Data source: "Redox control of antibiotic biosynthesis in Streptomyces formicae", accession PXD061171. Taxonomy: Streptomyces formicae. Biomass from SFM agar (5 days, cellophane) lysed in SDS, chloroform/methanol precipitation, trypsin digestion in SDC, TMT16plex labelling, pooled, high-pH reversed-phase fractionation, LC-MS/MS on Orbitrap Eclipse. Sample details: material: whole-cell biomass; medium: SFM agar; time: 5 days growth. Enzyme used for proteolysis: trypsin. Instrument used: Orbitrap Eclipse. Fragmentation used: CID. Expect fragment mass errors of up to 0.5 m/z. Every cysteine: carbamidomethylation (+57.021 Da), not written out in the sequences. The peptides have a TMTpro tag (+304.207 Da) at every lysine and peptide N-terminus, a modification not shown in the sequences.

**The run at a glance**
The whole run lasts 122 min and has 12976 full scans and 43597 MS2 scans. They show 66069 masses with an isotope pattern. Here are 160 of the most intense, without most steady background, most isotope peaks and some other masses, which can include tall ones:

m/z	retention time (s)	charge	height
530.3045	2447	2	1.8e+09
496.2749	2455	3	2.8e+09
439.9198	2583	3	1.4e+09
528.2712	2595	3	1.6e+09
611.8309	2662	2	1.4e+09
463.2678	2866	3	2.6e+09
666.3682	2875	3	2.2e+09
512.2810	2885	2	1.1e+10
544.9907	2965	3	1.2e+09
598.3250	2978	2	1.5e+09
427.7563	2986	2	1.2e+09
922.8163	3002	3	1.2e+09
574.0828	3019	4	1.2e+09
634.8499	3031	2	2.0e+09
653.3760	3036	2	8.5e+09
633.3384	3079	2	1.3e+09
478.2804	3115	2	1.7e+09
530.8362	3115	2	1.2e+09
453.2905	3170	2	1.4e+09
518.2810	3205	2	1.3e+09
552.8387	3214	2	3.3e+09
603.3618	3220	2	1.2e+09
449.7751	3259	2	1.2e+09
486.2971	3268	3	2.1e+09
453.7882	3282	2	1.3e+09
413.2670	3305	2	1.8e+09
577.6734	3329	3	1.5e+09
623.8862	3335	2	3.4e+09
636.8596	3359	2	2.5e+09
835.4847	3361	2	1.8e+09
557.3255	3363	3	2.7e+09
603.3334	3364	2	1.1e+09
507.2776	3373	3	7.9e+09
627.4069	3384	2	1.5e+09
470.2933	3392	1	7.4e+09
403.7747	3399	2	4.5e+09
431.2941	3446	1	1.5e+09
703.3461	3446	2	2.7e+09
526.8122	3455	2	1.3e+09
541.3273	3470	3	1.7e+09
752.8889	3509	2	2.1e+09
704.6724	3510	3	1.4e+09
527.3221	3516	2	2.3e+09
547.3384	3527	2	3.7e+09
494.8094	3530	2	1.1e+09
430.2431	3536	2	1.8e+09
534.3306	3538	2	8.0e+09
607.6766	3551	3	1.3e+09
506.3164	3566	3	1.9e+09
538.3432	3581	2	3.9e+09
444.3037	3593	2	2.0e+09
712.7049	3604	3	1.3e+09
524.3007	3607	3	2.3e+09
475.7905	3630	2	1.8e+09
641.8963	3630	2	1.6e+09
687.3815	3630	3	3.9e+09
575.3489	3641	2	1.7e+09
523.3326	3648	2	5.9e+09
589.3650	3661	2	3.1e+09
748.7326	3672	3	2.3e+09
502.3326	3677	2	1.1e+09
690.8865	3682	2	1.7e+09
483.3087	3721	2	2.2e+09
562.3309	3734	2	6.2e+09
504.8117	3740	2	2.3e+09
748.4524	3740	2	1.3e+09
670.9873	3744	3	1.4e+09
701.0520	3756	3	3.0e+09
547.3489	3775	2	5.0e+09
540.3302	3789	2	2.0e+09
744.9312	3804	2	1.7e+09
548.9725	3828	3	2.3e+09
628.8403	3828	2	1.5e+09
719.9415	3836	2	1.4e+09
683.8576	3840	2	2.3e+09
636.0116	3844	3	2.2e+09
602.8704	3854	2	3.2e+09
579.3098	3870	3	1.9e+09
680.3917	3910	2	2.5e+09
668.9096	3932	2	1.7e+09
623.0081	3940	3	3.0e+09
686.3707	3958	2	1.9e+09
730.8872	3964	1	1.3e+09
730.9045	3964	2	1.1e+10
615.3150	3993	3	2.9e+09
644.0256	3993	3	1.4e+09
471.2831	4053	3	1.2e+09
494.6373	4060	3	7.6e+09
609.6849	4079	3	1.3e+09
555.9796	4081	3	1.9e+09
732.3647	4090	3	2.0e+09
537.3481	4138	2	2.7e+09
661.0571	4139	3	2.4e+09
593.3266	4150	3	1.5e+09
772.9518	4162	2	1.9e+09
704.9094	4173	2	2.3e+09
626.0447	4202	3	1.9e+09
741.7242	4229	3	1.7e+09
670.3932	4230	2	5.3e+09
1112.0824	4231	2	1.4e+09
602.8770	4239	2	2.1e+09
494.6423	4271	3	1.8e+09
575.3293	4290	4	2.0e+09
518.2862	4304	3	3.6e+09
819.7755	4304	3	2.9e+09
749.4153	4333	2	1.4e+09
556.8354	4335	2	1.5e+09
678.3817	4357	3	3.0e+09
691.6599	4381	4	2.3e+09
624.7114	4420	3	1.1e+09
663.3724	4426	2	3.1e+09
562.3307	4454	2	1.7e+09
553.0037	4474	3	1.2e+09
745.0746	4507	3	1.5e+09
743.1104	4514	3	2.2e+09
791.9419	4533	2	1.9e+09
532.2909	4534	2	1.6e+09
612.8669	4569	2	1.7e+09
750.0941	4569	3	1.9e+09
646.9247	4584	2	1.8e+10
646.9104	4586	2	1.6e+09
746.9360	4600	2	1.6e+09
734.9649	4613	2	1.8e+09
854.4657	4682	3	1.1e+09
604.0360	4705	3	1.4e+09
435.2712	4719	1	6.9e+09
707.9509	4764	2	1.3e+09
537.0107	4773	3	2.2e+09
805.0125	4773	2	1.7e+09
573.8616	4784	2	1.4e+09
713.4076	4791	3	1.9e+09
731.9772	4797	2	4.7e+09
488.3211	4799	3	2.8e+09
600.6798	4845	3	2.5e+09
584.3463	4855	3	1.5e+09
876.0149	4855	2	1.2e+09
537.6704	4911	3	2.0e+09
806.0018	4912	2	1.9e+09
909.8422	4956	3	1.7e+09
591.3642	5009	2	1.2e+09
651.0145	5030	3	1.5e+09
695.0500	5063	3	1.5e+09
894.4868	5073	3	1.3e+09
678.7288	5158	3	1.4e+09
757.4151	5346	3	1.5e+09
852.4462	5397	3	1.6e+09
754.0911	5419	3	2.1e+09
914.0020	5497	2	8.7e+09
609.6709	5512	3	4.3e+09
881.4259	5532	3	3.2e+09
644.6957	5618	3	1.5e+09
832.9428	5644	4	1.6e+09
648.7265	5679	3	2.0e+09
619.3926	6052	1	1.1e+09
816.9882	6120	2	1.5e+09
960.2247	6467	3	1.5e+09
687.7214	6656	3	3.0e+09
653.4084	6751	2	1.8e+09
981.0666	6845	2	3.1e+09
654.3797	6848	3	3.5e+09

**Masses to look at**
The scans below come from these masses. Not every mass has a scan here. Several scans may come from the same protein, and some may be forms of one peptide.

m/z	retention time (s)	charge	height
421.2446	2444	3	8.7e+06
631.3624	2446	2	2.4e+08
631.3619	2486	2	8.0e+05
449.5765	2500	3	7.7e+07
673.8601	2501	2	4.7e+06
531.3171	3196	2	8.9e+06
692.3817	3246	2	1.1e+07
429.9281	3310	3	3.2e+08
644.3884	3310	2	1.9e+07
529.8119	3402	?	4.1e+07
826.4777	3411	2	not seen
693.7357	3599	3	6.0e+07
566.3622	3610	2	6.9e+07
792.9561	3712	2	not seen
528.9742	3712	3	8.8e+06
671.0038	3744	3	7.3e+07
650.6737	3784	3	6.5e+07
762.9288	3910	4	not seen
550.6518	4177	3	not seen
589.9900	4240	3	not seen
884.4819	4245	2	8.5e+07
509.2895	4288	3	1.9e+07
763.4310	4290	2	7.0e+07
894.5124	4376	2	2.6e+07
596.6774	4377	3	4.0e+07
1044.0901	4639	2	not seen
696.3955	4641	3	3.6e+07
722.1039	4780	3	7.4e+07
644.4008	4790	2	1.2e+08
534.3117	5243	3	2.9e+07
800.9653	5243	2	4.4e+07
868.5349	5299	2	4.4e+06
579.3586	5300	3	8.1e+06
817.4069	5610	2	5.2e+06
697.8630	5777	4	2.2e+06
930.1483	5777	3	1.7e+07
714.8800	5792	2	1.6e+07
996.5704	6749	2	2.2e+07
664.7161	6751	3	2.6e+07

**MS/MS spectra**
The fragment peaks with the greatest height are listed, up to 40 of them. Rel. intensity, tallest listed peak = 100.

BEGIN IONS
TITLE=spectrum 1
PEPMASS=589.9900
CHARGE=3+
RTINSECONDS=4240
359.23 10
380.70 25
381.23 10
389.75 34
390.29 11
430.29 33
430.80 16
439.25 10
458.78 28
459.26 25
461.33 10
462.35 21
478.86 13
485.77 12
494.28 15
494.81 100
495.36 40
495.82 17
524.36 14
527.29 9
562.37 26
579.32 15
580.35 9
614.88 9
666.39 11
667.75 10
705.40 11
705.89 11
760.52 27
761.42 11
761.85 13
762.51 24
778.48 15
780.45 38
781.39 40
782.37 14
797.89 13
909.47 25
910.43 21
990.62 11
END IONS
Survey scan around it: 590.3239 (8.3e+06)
Proposed sequence: AVVDAVGADSGYLAR [high, 90%]
From: Isochorismatase (KY5_6444c, A0A291QIP8)
Peak labels: 781.39 y7; 430.29 b6++; 458.78 b7++; 760.52 b5; 562.37 y5-NH3; 909.47 y9; 579.32 y5; 494.28 b8++; 782.37 y7 13C; 761.85 b13++; 705.40 b12++; 761.42 b5 13C; 666.39 y6; 359.23 y3; 614.88 b11-H2O++

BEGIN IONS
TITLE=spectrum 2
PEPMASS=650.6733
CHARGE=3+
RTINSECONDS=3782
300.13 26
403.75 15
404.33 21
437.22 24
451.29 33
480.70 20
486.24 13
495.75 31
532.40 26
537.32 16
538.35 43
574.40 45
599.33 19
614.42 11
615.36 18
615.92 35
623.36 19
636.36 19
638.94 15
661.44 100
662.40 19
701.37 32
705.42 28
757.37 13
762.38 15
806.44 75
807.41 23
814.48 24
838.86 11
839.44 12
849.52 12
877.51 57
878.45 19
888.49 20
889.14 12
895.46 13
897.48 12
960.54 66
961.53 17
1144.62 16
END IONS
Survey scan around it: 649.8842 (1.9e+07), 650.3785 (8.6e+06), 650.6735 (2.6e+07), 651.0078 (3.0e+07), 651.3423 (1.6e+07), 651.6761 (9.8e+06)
Proposed sequence: VQEPSDLATMHYVR [very high, 99%]
From: UTP--glucose-1-phosphate uridylyltransferase (KY5_3383c, A0A291Q9L7)
Peak labels: 661.44 b3; 806.44 y6; 960.54 b6; 877.51 y7; 574.40 y4; 495.75 y8++; 705.42 y5; 532.40 b2; 437.22 y3; 807.41 y6 13C; 404.33 b1; 888.49 b13++; 636.36 y11-H2O++; 662.40 b3 13C; 878.45 y7 13C; 623.36 b9++; 961.53 b6 13C; 1144.62 b8; 537.32 b7++; 403.75 y6++; 757.37 b11++; 614.42 b9-H2O++; 838.86 b12++

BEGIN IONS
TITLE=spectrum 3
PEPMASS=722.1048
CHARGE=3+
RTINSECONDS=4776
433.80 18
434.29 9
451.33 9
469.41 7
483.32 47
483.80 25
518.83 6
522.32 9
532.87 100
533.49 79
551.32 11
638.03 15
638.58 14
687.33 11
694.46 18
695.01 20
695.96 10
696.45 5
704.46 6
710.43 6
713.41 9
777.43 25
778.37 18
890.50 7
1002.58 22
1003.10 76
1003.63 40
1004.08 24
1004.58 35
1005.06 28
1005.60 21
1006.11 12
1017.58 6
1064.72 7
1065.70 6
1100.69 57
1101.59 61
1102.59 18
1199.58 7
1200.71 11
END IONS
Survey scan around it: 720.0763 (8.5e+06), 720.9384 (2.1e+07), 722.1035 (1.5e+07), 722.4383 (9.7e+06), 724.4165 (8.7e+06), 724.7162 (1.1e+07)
Proposed sequence: KEVVPIIPETFQR [very high, 99%]
From: ABC transport protein BldKB (KY5_5222c, A0A291QEL2)
Peak labels: 532.87 b4++; 1100.69 y9; 483.32 b3++; 1003.63 y8; 777.43 y6; 433.80 b2++; 694.46 b7++; 638.03 b6++; 551.32 y4; 1064.72 b4; 1199.58 y10; 890.50 y7; 1065.70 b4 13C

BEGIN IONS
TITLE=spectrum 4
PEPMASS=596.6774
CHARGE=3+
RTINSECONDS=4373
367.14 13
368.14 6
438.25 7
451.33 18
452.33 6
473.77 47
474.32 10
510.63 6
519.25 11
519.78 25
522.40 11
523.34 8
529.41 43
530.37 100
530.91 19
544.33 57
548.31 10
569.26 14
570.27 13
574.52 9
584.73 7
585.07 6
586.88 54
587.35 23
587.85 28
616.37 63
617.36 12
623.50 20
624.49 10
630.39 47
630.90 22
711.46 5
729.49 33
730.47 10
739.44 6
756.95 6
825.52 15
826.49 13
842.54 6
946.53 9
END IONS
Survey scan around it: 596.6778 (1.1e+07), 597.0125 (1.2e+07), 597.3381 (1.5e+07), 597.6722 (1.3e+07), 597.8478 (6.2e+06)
Proposed sequence: AVVEGDALLSPGVTR [high, 90%]
From: DNA-binding response regulator, LuxR family (KY5_0863c, A0A291Q2A8)
Peak labels: 530.37 b8++; 616.37 y6; 586.88 b9++; 473.77 b7++; 630.39 b10++; 529.41 y5; 729.49 y7; 825.52 y8-NH3; 617.36 y6 13C; 730.47 y7 13C; 946.53 b7; 574.52 b3; 842.54 y8; 756.95 b13++; 711.46 y7-H2O

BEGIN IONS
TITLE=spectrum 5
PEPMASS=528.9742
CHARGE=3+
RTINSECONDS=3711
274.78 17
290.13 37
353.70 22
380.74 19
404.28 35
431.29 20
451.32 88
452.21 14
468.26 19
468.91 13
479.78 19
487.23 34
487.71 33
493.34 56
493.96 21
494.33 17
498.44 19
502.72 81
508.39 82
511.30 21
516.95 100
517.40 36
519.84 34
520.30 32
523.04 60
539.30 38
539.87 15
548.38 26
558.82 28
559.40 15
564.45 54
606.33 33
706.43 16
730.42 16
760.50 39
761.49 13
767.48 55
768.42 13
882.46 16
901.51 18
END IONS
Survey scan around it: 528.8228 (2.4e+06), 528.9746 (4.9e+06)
Proposed sequence: VGDLATDTGK [moderate, 75%]
From: ABC transport protein BldKB (KY5_5222c, A0A291QEL2), if the peptide is right
Peak labels: 451.32 y1; 508.39 y2; 523.04 precursor-H2O+++; 760.50 b5; 539.30 b8++; 404.28 b1; 558.82 b9-H2O++; 548.38 a3; 431.29 b6++; 479.78 b7-H2O++; 380.74 b5++; 706.43 y4-H2O; 452.21 y1 13C; 761.49 b5 13C

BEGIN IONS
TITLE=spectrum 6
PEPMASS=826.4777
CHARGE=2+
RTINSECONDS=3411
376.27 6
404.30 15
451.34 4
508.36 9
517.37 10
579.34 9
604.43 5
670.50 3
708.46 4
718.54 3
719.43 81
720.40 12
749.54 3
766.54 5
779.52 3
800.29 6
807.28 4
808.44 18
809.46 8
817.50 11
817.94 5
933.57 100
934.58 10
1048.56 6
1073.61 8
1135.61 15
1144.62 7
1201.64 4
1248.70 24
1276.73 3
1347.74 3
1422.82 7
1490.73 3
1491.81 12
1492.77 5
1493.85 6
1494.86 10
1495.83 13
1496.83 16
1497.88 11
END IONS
Proposed sequence: VISDPQEAGK [very high, 99%]
From: ABC transport protein BldKB (KY5_5222c, A0A291QEL2)
Peak labels: 933.57 y6; 719.43 b4; 1248.70 y9; 404.30 b1; 1135.61 y8; 720.40 b4 13C; 817.50 precursor-H2O++; 934.58 y6 13C; 517.37 b2; 579.34 y3; 508.36 y2; 1073.61 b7; 1144.62 b8; 1048.56 y7; 376.27 a1; 604.43 b3; 451.34 y1; 1201.64 b9; 708.46 y4

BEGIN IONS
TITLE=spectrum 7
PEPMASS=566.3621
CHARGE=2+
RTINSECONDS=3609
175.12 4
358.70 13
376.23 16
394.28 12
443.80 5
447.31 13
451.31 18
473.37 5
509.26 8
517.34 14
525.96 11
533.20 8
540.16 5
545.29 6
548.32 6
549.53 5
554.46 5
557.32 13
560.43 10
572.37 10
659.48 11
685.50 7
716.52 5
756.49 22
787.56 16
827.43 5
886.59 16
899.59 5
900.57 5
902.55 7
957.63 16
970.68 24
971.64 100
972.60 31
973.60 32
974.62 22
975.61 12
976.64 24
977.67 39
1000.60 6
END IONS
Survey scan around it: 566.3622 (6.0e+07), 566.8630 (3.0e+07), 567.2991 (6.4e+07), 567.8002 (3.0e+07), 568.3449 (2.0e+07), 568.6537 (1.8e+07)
Proposed sequence: AAIVGAVAR [very high, 99%]
From: Transcriptional regulator, GntR family (KY5_5976, A0A291QHN9)
Peak labels: 756.49 y8; 787.56 b6; 886.59 b7; 957.63 b8; 376.23 b1; 557.32 precursor-H2O++; 447.31 b2; 659.48 b4; 572.37 y6; 560.43 b3; 685.50 y7; 716.52 b5; 473.37 y5; 175.12 y1

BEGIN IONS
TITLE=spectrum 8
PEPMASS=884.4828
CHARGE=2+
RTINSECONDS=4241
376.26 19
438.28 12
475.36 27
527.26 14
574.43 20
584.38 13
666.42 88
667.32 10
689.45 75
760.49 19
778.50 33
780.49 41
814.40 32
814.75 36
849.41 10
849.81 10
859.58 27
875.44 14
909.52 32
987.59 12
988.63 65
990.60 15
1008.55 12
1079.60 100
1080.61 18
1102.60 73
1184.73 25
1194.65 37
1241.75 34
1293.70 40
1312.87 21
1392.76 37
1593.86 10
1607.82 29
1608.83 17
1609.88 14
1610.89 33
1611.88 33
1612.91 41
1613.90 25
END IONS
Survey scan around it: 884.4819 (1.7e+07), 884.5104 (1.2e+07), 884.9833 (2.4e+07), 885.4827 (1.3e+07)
Same neutral mass as scan 1, at another charge and at about the same time. Recurring here: that scan's b5, y6 and y9.
Proposed sequence: AVVDAVGADSGYLAR [very high, 99%]
From: Isochorismatase (KY5_6444c, A0A291QIP8)
Peak labels: 1079.60 y11; 666.42 y6; 689.45 b4; 1102.60 b9; 1293.70 y13; 1392.76 y14; 1194.65 y12; 909.52 y9; 475.36 b2; 859.58 b6; 574.43 b3; 760.49 b5; 376.26 b1; 1080.61 y11 13C; 990.60 y10-H2O; 875.44 precursor-H2O++; 987.59 b8; 1008.55 y10; 667.32 y6 13C; 1593.86 b14

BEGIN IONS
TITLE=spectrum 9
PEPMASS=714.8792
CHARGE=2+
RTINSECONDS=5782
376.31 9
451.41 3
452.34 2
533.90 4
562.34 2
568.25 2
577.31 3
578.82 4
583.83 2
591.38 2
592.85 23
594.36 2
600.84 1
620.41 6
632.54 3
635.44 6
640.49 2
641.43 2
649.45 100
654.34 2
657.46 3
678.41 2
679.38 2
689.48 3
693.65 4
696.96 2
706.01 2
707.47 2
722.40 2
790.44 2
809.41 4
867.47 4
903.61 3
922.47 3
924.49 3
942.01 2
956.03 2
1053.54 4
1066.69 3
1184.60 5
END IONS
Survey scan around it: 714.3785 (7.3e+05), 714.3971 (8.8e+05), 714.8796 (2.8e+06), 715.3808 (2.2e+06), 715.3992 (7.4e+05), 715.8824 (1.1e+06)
Proposed sequence: APFSCGPYIL [very high, 99%]
From: ABC transport protein BldKB (KY5_5222c, A0A291QEL2)
Peak labels: 592.85 b8++; 376.31 b1; 620.41 b3; 1184.60 b8; 1053.54 y9; 867.47 b5; 809.41 y7; 924.49 b6; 689.48 b4-H2O; 706.01 precursor-H2O++; 562.34 y5; 707.47 b4

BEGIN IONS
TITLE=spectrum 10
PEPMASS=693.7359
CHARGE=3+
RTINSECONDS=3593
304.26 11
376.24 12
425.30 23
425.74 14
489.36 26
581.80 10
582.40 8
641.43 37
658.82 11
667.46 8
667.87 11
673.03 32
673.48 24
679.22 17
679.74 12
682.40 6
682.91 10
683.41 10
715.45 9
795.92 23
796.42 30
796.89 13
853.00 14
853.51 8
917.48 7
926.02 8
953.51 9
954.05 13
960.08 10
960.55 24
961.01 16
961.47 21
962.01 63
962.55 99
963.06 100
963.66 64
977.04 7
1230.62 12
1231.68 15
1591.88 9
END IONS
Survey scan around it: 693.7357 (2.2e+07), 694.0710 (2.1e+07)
Proposed sequence: ALPETTPTDIEKR [very high, 99%]
From: Putative DNA-binding protein (KY5_3491, A0A291Q9Y5)
Peak labels: 796.42 y11++; 489.36 b2; 425.30 y4++; 1230.62 b9; 376.24 b1; 304.26 y2++; 682.91 y9++; 581.80 y7++; 715.45 b4; 953.51 b12++; 917.48 b6

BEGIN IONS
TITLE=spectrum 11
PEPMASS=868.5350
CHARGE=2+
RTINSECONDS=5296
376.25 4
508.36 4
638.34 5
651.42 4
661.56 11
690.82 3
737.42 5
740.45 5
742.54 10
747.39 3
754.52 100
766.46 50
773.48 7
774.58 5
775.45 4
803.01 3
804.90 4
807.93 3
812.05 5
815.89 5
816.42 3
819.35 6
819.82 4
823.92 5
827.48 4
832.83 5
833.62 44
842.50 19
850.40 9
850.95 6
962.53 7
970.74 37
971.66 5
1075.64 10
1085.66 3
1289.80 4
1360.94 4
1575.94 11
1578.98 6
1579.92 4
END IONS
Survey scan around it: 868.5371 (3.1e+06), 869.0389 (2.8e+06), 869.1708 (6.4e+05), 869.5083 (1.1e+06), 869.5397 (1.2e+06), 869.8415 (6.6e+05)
Proposed sequence: AAGFDPVIKPL [very high, 99%]
From: ABC transport protein BldKB (KY5_5222c, A0A291QEL2)
Peak labels: 754.52 b9++; 766.46 b5; 970.74 y6; 661.56 y3; 1075.64 b8; 962.53 b7; 971.66 y6 13C; 774.58 y4; 651.42 b4; 1360.94 y10; 376.25 b1; 1289.80 y9; 1085.66 y7; 803.01 b10++

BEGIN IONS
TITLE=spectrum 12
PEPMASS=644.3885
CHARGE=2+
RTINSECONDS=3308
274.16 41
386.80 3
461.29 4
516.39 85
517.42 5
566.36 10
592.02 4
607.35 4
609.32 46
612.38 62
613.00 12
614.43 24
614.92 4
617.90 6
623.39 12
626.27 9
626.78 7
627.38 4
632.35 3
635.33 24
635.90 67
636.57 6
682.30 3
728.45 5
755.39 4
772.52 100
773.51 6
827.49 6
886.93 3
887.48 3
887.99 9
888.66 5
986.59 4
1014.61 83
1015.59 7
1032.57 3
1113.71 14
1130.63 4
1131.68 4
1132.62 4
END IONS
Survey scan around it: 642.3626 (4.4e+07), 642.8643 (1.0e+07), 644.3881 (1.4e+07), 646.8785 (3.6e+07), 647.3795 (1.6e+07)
Proposed sequence: RVPDLEVR [high, 95%]
From: ABC transport protein BldKB (KY5_5222c, A0A291QEL2)
Peak labels: 772.52 b4; 516.39 y4; 1014.61 b6; 274.16 y2; 635.33 precursor-H2O++; 614.43 y5-NH3; 1113.71 b7; 1015.59 b6 13C; 827.49 y7; 773.51 b4 13C; 517.42 y4 13C; 728.45 y6; 461.29 b1; 986.59 a6; 755.39 b4-NH3; 386.80 b4++

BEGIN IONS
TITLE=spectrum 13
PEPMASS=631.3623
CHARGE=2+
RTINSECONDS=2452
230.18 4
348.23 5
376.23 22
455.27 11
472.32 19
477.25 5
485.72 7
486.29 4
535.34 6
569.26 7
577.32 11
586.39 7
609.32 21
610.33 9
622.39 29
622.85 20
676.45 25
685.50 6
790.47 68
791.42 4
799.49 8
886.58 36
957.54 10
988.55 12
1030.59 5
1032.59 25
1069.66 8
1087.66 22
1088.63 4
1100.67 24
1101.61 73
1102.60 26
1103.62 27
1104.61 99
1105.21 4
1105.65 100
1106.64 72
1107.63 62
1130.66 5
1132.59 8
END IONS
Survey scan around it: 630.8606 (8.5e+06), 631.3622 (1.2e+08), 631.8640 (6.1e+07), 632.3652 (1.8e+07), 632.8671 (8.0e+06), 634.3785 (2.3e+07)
Proposed sequence: ASNVNPTVR [very high, 99%]
From: Putative DNA-binding protein (KY5_3491, A0A291Q9Y5)
Peak labels: 790.47 b5; 886.58 y8; 622.39 precursor-H2O++; 676.45 b4; 376.23 b1; 1087.66 b8; 472.32 y4; 988.55 b7; 455.27 y4-NH3; 577.32 b3; 799.49 y7; 1069.66 b8-H2O; 586.39 y5; 569.26 y5-NH3; 685.50 y6; 348.23 a1; 791.42 b5 13C; 1088.63 b8 13C

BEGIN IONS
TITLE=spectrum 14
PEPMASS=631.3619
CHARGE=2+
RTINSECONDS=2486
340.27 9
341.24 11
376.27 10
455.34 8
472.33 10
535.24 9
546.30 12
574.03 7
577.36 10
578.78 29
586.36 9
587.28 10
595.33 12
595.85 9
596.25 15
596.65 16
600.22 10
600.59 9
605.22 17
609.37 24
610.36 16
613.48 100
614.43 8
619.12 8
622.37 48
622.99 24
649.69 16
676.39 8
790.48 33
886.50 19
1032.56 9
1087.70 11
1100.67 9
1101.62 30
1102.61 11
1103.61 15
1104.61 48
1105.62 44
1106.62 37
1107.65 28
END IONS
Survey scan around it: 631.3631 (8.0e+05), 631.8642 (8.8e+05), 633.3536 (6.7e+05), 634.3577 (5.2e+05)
Same precursor as scan 13. Shared peaks include scan 13's b1, b3, b4, b5, b8, y4, y5 and y8.
Proposed sequence: ASNVNPTVR [very high, 99%]
From: Putative DNA-binding protein (KY5_3491, A0A291Q9Y5)
Peak labels: 622.37 precursor-H2O++; 790.48 b5; 886.50 y8; 1087.70 b8; 577.36 b3; 472.33 y4; 376.27 b1; 586.36 y5; 455.34 y4-NH3; 676.39 b4

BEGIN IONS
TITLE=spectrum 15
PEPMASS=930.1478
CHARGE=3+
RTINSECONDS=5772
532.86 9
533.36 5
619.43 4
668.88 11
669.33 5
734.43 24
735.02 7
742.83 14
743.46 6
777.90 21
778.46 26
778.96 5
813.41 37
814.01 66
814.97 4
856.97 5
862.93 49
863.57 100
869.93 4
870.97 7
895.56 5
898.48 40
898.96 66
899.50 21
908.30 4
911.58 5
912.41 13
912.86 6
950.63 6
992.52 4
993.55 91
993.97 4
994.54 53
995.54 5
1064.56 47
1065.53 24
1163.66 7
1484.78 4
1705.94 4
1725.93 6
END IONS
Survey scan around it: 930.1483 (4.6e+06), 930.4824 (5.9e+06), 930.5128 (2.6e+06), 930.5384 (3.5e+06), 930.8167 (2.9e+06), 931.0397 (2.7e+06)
Proposed sequence: DDFQQIGEVFAAVAPDESNK [low, 60%]
From: Calcium binding protein (KY5_7596, A0A291QMA9), if the peptide is right
Peak labels: 993.55 y6; 898.96 b14++; 862.93 b13++; 1064.56 y7; 813.41 b12++; 1065.53 y7 13C; 777.90 b11++; 742.83 b10++; 668.88 b9++; 532.86 y7++; 1163.66 y8; 869.93 y14++; 619.43 b8++

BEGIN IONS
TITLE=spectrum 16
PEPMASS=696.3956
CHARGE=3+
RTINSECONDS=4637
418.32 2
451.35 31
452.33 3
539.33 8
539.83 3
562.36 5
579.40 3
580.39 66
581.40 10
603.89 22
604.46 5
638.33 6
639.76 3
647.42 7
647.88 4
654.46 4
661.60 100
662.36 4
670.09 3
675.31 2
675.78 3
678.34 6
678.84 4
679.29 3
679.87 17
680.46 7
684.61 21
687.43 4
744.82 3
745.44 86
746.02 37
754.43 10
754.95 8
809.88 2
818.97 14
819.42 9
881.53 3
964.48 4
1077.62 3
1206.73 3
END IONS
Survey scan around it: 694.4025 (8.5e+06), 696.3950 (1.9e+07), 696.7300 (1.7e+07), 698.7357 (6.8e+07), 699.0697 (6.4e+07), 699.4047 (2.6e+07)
Proposed sequence: IAGTTTDLESTLEK [very high, 99%]
From: RNA polymerase sigma-70 factor (KY5_5026c, A0A291QEY7)
Peak labels: 661.60 y9-H2O++; 745.44 b12-H2O++; 580.39 y2; 451.35 y1; 603.89 b9++; 818.97 b13++; 581.40 y2 13C; 754.43 b12++; 539.33 b8++; 638.33 b10-H2O++; 964.48 b7; 1206.73 b9; 452.33 y1 13C; 881.53 y5; 1077.62 b8; 418.32 b1

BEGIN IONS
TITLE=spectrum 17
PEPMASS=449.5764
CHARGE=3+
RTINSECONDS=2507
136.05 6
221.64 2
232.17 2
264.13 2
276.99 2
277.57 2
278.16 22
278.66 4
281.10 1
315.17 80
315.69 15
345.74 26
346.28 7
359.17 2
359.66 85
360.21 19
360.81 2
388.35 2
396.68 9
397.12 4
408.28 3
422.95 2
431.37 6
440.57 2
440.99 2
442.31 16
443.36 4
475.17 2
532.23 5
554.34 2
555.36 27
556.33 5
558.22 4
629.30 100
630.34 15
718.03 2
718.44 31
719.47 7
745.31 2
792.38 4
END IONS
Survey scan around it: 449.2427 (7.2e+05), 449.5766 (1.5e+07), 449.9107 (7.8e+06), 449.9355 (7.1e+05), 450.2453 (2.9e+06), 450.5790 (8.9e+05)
Proposed sequence: HLYPGNEGR [very high, 99%]
From: GPP34 family phosphoprotein (KY5_3490, A0A291QAC1)
Peak labels: 629.30 y6; 359.66 b3++; 315.17 y6++; 718.44 b3; 555.36 b2; 278.16 b2++; 442.31 b1; 630.34 y6 13C; 396.68 y7++; 719.47 b3 13C; 136.05 immonium Y; 556.33 b2 13C; 532.23 y5; 792.38 y7; 558.22 b7++; 443.36 b1 13C; 408.28 b4++; 221.64 b1++; 232.17 y2

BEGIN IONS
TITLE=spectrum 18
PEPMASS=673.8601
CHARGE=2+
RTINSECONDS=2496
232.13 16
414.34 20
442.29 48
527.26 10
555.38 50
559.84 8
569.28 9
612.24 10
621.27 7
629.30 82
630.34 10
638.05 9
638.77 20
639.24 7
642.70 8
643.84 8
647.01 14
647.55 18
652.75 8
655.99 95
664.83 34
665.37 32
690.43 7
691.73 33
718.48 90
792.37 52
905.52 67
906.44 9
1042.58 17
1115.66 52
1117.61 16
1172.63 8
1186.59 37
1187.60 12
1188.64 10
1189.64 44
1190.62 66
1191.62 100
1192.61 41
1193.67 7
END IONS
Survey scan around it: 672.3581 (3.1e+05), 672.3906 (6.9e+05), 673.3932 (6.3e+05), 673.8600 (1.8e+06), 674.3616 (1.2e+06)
Same neutral mass as scan 17, in a different charge state and at about the same time. The peaks in common include that scan's b1, b2, b3, y2, y6 and y7.
Proposed sequence: HLYPGNEGR [very high, 99%]
From: GPP34 family phosphoprotein (KY5_3490, A0A291QAC1)
Peak labels: 718.48 b3; 629.30 y6; 905.52 y8; 792.37 y7; 1115.66 b7; 555.38 b2; 442.29 b1; 664.83 precursor-H2O++; 414.34 a1; 232.13 y2; 527.26 a2; 612.24 y6-NH3; 630.34 y6 13C; 906.44 y8 13C; 1172.63 b8; 690.43 a3

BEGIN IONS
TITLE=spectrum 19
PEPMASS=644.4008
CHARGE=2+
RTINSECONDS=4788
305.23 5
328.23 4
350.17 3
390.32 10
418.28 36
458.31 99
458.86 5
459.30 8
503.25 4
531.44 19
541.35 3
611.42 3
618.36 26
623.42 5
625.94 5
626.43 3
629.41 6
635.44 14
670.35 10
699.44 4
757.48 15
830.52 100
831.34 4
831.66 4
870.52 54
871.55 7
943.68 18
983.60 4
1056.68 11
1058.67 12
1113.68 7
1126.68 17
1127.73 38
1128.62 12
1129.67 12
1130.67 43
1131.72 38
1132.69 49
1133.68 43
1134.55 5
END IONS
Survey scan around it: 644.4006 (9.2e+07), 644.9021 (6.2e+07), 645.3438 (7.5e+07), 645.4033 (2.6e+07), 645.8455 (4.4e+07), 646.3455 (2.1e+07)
Proposed sequence: ILSPDIIGR [very high, 99%]
From: ABC transport protein BldKB (KY5_5222c, A0A291QEL2)
Peak labels: 830.52 b5; 458.31 y4; 870.52 y8; 418.28 b1; 618.36 b3; 531.44 b2; 943.68 b6; 757.48 y7; 635.44 precursor-H2O++; 1056.68 b7; 390.32 a1; 670.35 y6; 1113.68 b8; 871.55 y8 13C; 503.25 a2; 831.34 b5 13C; 328.23 y3-NH3

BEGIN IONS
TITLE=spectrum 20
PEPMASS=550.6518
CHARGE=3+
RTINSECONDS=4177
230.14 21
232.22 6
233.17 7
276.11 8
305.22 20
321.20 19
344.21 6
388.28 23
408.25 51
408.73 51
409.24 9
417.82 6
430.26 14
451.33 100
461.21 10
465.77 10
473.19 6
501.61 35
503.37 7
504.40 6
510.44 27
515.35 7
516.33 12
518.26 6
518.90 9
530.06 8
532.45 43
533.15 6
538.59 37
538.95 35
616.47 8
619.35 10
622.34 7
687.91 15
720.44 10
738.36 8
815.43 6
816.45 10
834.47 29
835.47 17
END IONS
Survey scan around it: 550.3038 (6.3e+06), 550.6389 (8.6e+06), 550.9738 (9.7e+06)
Proposed sequence: VVLADGATTELTR [high, 90%]
From: Polymerase nucleotidyl transferase domain-containing protein (KY5_4163, A0A291QBU9)
Peak labels: 687.91 b11++; 430.26 b6++; 516.33 b8++; 465.77 b7++; 720.44 y6; 619.35 y5; 276.11 y2; 616.47 b3; 738.36 b12++; 622.34 b10-H2O++; 503.37 b2; 518.26 y4

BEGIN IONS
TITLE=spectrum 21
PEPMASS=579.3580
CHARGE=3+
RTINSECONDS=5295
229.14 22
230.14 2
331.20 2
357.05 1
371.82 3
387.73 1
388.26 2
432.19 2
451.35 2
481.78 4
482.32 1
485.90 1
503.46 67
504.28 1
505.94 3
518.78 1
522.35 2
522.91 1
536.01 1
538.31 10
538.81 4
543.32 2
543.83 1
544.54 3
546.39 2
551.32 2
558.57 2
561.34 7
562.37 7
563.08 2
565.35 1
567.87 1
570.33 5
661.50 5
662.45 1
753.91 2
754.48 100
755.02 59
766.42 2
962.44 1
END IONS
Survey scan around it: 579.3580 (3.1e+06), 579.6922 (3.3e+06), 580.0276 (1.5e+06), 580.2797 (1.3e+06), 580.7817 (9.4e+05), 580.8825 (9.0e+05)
Same neutral mass as scan 11, in a different charge state and at about the same time. Recurring here: scan 11's b5, b9++ and y3.
Proposed sequence: AAGFDPVIKPL [very high, 99%]
From: ABC transport protein BldKB (KY5_5222c, A0A291QEL2)
Peak labels: 754.48 b9++; 229.14 y2; 538.31 b8++; 661.50 y3; 481.78 b7++; 432.19 b6++; 766.42 b5; 662.45 y3 13C

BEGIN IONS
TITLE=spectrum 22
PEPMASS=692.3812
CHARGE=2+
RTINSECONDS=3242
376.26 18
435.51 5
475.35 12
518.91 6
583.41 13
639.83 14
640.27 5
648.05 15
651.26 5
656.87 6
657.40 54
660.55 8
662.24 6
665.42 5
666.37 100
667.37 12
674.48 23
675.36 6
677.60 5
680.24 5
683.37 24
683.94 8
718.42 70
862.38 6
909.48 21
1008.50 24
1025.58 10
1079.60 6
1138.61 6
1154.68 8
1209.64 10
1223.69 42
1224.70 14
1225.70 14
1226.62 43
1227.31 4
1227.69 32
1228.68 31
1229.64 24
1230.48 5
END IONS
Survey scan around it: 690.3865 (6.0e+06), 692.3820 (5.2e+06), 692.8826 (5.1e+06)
Relative to scan 1, this peptide measures about 384.20 Da lighter. The peaks in common include that scan's y6 and y9. Shifted by that mass: that scan's b5 to 376.26 (b1 here).
Proposed sequence: AVGADSGYLAR [very high, 99%]
From: Isochorismatase (KY5_6444c, A0A291QIP8)
Peak labels: 666.37 y6; 718.42 b5; 1008.50 y10; 683.37 precursor-H2O++; 909.48 y9; 376.26 b1; 475.35 b2; 667.37 y6 13C; 1209.64 b10; 1025.58 b8; 1138.61 b9; 862.38 b7

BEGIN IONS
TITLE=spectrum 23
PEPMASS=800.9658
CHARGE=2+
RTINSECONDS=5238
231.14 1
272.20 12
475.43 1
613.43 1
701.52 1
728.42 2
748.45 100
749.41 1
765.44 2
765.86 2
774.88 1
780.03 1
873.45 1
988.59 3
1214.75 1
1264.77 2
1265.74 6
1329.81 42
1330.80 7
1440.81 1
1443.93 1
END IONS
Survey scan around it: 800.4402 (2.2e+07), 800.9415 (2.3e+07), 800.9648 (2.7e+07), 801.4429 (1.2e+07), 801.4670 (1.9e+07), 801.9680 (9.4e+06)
Proposed sequence: AVLLGDDLIDPR [very high, 99%]
From: UTP--glucose-1-phosphate uridylyltransferase (KY5_3383c, A0A291Q9L7)
Peak labels: 1329.81 b10; 272.20 y2; 1330.80 b10 13C; 988.59 b7; 728.42 y6; 613.43 y5; 701.52 b4; 1214.75 b9; 475.43 b2

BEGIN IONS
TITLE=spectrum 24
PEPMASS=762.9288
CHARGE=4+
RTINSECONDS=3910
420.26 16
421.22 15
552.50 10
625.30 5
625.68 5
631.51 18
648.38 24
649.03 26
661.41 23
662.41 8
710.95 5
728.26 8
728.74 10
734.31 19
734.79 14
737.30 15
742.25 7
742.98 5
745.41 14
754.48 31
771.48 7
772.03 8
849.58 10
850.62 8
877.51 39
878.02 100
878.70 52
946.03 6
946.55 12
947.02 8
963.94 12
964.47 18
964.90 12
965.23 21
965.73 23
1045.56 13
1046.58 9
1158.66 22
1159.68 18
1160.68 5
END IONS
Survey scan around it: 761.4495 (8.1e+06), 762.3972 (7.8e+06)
Proposed sequence: VEGAPGTEIHPDVAPRPGDVVVTK [high, 90%]
From: Isochorismatase (KY5_6444c, A0A291QIP8)
Peak labels: 877.51 y14++; 754.48 b12++; 648.38 b10++; 661.41 b4; 1158.66 b9; 734.31 b19+++; 1159.68 b9 13C; 964.47 y6; 745.41 b12-H2O++ or y18+++; 1045.56 b8; 849.58 y5; 552.50 y2; 1046.58 b8 13C; 662.41 b4 13C; 771.48 y12++; 946.03 y15++

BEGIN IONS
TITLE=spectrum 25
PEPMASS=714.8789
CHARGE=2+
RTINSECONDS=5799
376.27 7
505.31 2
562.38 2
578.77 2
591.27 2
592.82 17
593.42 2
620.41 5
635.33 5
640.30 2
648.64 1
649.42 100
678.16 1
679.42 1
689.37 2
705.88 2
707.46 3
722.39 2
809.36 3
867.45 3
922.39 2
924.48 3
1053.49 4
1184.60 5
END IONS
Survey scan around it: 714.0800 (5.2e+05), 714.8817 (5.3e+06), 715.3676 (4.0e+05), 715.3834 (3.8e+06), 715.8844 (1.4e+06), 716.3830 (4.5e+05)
Same precursor as scan 9 and at about the same time. Recurring here: that scan's b4, b5, b6, b8, b8++, y5, y7 and y9.
Proposed sequence: APFSCGPYIL [very high, 99%]
From: ABC transport protein BldKB (KY5_5222c, A0A291QEL2)
Peak labels: 592.82 b8++; 376.27 b1; 620.41 b3; 1184.60 b8; 1053.49 y9; 707.46 b4; 809.36 y7; 867.45 b5; 924.48 b6; 705.88 precursor-H2O++; 562.38 y5; 689.37 b4-H2O; 505.31 y4

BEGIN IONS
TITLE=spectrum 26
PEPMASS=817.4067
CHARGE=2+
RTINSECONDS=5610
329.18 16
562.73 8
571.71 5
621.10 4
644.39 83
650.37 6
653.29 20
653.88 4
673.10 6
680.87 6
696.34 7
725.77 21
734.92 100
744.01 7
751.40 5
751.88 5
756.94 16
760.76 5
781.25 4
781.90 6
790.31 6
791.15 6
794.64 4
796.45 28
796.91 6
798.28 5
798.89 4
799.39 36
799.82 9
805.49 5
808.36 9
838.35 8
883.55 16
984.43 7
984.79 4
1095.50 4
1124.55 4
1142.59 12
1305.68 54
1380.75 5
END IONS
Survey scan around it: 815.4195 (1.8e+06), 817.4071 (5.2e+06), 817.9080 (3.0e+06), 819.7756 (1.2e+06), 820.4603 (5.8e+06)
Proposed sequence: SFSGLSTGTYYF [very high, 99%]
From: ABC transport protein BldKB (KY5_5222c, A0A291QEL2)
Peak labels: 1305.68 b10; 796.45 b5; 883.55 b6; 329.18 y2; 1142.59 b9; 808.36 precursor-H2O++; 838.35 y7; 984.43 b7; 650.37 y5; 751.40 y6; 1095.50 y10; 1124.55 b9-H2O

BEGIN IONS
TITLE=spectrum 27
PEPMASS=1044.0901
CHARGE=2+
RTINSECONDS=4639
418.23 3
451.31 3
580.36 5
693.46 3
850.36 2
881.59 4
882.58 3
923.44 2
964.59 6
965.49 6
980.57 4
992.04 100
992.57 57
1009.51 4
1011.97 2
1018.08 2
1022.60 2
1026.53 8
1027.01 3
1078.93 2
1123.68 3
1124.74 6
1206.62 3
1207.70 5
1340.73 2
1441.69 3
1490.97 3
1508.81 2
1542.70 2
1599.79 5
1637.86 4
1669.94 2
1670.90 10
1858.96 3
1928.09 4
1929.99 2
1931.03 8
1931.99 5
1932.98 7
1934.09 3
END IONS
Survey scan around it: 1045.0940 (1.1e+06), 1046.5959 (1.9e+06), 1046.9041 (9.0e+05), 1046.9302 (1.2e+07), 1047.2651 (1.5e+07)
Same neutral mass as scan 16, in a different charge state and at about the same time. Shared peaks include that scan's b1, b7, b9, y1, y2 and y5.
Proposed sequence: IAGTTTDLESTLEK [high, 85%]
From: RNA polymerase sigma-70 factor (KY5_5026c, A0A291QEY7)
Peak labels: 992.57 y6-H2O; 964.59 b7; 580.36 y2; 881.59 y5; 1123.68 y7; 451.31 y1; 882.58 y5 13C; 418.23 b1; 1206.62 b9; 693.46 y3; 1669.94 y13

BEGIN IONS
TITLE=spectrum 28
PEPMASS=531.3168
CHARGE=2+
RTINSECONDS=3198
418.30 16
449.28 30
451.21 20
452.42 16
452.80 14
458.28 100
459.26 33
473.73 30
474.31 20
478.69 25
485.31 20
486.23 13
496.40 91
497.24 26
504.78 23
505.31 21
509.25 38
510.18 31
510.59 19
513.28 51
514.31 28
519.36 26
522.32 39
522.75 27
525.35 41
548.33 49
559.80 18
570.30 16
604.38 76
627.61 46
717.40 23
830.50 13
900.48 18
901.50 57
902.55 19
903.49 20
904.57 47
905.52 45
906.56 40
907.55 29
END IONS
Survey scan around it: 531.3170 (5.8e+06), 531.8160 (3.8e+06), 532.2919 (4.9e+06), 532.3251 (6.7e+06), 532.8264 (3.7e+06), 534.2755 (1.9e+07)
Compared with scan 19, the neutral mass is about 226.17 Da lighter. Recurring here: that scan's y4. Shifted by that mass: scan 19's b5 to 604.38 (b3 here), b6 to 717.40 (b4 here), b7 to 830.50 (b5 here).
Proposed sequence: SPDIIGR [high, 85%]
From: ABC transport protein BldKB (KY5_5222c, A0A291QEL2)
Peak labels: 458.28 y4; 604.38 b3; 522.32 precursor-H2O++; 459.26 y4 13C; 717.40 b4; 830.50 b5

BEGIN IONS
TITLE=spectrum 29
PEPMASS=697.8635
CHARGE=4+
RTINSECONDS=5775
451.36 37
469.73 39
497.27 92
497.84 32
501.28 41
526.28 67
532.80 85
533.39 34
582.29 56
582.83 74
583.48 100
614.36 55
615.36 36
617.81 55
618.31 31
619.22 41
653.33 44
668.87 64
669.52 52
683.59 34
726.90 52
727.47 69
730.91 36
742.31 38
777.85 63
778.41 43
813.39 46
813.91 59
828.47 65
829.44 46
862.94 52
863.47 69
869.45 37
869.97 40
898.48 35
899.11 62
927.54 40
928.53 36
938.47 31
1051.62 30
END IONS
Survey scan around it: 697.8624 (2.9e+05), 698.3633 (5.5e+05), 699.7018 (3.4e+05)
Proposed sequence: DDFQQIGEVFAAVAPDESNK [high, 90%]
From: Calcium binding protein (KY5_7596, A0A291QMA9)
Peak labels: 777.85 b11++; 726.90 y11++; 862.94 b13++; 813.39 b12++; 653.33 y10++; 742.31 b10++; 869.45 y14++; 451.36 y1; 898.48 b14++; 938.47 b5; 1051.62 b6

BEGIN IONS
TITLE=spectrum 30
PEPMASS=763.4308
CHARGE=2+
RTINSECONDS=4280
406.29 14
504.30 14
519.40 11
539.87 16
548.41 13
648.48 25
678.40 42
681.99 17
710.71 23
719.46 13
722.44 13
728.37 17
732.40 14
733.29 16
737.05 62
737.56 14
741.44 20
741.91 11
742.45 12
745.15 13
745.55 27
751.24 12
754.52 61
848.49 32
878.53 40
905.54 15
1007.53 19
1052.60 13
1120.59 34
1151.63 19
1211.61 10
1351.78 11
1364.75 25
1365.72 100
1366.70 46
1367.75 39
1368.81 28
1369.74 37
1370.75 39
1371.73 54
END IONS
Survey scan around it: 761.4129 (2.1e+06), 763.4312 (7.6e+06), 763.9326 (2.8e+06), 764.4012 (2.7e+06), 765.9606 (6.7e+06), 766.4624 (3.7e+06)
Proposed sequence: TLEAEGFVVTR [very high, 99%]
From: Transcriptional regulator, GntR family (KY5_5976, A0A291QHN9)
Peak labels: 754.52 precursor-H2O++; 678.40 y6; 878.53 y8; 1120.59 y10; 848.49 b5; 648.48 b3; 1007.53 y9; 1151.63 b8; 905.54 b6; 504.30 y9++; 406.29 b1; 1052.60 b7; 719.46 b4; 519.40 b2; 1351.78 b10

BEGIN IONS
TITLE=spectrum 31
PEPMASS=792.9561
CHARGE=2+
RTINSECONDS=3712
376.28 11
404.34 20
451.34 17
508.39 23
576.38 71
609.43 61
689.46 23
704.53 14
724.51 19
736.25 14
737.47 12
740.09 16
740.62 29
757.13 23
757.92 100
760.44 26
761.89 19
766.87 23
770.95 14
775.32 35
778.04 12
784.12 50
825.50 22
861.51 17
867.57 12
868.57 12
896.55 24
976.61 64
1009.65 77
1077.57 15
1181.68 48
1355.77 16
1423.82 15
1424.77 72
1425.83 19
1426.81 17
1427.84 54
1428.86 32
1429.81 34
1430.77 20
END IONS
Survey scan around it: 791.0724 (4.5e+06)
Proposed sequence: VGDLATDTGK [very high, 99%]
From: ABC transport protein BldKB (KY5_5222c, A0A291QEL2)
Peak labels: 1009.65 y7; 576.38 b3; 976.61 b7; 609.43 y3; 784.12 precursor-H2O++; 1181.68 y9; 760.44 b5; 896.55 y6; 689.46 b4; 508.39 y2; 825.50 y5; 404.34 b1; 724.51 y4; 861.51 b6; 451.34 y1; 1077.57 b8; 376.28 a1

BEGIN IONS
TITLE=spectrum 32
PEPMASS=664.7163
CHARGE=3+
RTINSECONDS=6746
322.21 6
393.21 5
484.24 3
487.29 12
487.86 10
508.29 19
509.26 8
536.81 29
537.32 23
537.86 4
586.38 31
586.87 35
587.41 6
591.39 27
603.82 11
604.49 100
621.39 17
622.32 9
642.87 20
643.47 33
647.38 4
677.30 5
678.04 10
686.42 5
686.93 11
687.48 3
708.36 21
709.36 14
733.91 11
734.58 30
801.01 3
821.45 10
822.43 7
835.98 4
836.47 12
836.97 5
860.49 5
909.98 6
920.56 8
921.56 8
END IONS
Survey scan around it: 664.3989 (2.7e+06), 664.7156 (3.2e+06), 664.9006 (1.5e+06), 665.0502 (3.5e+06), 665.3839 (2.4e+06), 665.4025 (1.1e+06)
Proposed sequence: TPELDLVVLSLDAFR [very high, 99%]
From: Polymerase nucleotidyl transferase domain-containing protein (KY5_4163, A0A291QBU9)
Peak labels: 604.49 a3; 586.38 b8++; 536.81 b7++; 708.36 y6; 642.87 b9++; 508.29 y4; 621.39 y5; 487.29 b6++; 836.47 b13++; 733.91 b11-H2O++; 821.45 y7; 622.32 y5 13C; 509.26 y4 13C; 920.56 y8; 322.21 y2; 686.42 b10++; 860.49 b5; 393.21 y3

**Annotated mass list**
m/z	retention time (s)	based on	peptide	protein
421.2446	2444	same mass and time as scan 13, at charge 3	ASNVNPTVR	Putative DNA-binding protein (A0A291Q9Y5)
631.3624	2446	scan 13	ASNVNPTVR	Putative DNA-binding protein (A0A291Q9Y5)
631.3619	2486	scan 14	ASNVNPTVR	Putative DNA-binding protein (A0A291Q9Y5)
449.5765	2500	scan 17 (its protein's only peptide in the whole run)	HLYPGNEGR	GPP34 family phosphoprotein (A0A291QAC1) (rests on one peptide)
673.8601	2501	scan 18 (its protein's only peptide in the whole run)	HLYPGNEGR	GPP34 family phosphoprotein (A0A291QAC1) (rests on one peptide)
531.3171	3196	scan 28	SPDIIGR	ABC transport protein BldKB (A0A291QEL2)
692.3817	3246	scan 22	AVGADSGYLAR	Isochorismatase (A0A291QIP8)
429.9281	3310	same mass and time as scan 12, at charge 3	RVPDLEVR	ABC transport protein BldKB (A0A291QEL2)
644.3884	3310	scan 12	RVPDLEVR	ABC transport protein BldKB (A0A291QEL2)
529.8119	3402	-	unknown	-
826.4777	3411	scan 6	VISDPQEAGK	ABC transport protein BldKB (A0A291QEL2)
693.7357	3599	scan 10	ALPETTPTDIEKR	Putative DNA-binding protein (A0A291Q9Y5)
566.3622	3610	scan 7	AAIVGAVAR	Transcriptional regulator, GntR family (A0A291QHN9)
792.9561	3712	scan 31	VGDLATDTGK	ABC transport protein BldKB (A0A291QEL2)
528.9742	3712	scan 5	VGDLATDTGK (uncertain)	ABC transport protein BldKB (A0A291QEL2), if the peptide is right
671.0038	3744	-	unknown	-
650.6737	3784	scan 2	VQEPSDLATMHYVR	UTP--glucose-1-phosphate uridylyltransferase (A0A291Q9L7)
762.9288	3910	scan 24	VEGAPGTEIHPDVAPRPGDVVVTK	Isochorismatase (A0A291QIP8)
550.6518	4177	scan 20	VVLADGATTELTR	Polymerase nucleotidyl transferase domain-containing protein (A0A291QBU9)
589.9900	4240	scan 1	AVVDAVGADSGYLAR	Isochorismatase (A0A291QIP8)
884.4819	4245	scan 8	AVVDAVGADSGYLAR	Isochorismatase (A0A291QIP8)
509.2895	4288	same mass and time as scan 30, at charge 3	TLEAEGFVVTR	Transcriptional regulator, GntR family (A0A291QHN9)
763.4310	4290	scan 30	TLEAEGFVVTR	Transcriptional regulator, GntR family (A0A291QHN9)
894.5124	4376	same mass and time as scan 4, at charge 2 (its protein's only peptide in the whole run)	AVVEGDALLSPGVTR	DNA-binding response regulator, LuxR family (A0A291Q2A8) (rests on one peptide)
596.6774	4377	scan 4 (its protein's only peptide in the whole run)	AVVEGDALLSPGVTR	DNA-binding response regulator, LuxR family (A0A291Q2A8) (rests on one peptide)
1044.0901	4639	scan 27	IAGTTTDLESTLEK	RNA polymerase sigma-70 factor (A0A291QEY7)
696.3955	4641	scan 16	IAGTTTDLESTLEK	RNA polymerase sigma-70 factor (A0A291QEY7)
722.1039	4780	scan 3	KEVVPIIPETFQR	ABC transport protein BldKB (A0A291QEL2)
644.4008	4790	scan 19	ILSPDIIGR	ABC transport protein BldKB (A0A291QEL2)
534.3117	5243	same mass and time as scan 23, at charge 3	AVLLGDDLIDPR	UTP--glucose-1-phosphate uridylyltransferase (A0A291Q9L7)
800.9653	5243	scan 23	AVLLGDDLIDPR	UTP--glucose-1-phosphate uridylyltransferase (A0A291Q9L7)
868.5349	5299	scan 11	AAGFDPVIKPL	ABC transport protein BldKB (A0A291QEL2)
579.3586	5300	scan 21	AAGFDPVIKPL	ABC transport protein BldKB (A0A291QEL2)
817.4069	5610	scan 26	SFSGLSTGTYYF	ABC transport protein BldKB (A0A291QEL2)
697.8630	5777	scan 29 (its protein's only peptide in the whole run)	DDFQQIGEVFAAVAPDESNK	Calcium binding protein (A0A291QMA9) (rests on one peptide)
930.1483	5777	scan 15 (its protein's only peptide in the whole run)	DDFQQIGEVFAAVAPDESNK (uncertain)	Calcium binding protein (A0A291QMA9), if the peptide is right (rests on one peptide)
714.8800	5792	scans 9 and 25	APFSCGPYIL	ABC transport protein BldKB (A0A291QEL2)
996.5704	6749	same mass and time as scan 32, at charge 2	TPELDLVVLSLDAFR	Polymerase nucleotidyl transferase domain-containing protein (A0A291QBU9)
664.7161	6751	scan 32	TPELDLVVLSLDAFR	Polymerase nucleotidyl transferase domain-containing protein (A0A291QBU9)

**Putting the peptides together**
- Scans 1, 8, 22 and 24: 3 peptides of Isochorismatase (KY5_6444c, A0A291QIP8). These scans cover residues 6-20 and 66-89 of its 179 residues.
- Scans 2 and 23: 2 peptides of UTP--glucose-1-phosphate uridylyltransferase (KY5_3383c, A0A291Q9L7). These scans cover residues 97-110 and 134-145 of its 304 residues.
- Scans 3, 6, 9, 11, 12, 19, 21, 25, 26, 28 and 31: 9 peptides of ABC transport protein BldKB (KY5_5222c, A0A291QEL2). These scans cover residues 119-128, 248-257, 339-350, 356-363, 391-399, 455-465, 532-541 and 552-564 of its 594 residues. Scan 5 may belong here too.
- Scans 7 and 30: 2 peptides of Transcriptional regulator, GntR family (KY5_5976, A0A291QHN9). These scans cover residues 49-59 and 174-182 of its 228 residues.
- Scans 10, 13 and 14: 2 peptides of Putative DNA-binding protein (KY5_3491, A0A291Q9Y5). These scans cover residues 2-10 and 135-147 of its 285 residues.
- Scans 20 and 32: 2 peptides of Polymerase nucleotidyl transferase domain-containing protein (KY5_4163, A0A291QBU9). These scans cover residues 47-59 and 65-79 of its 245 residues.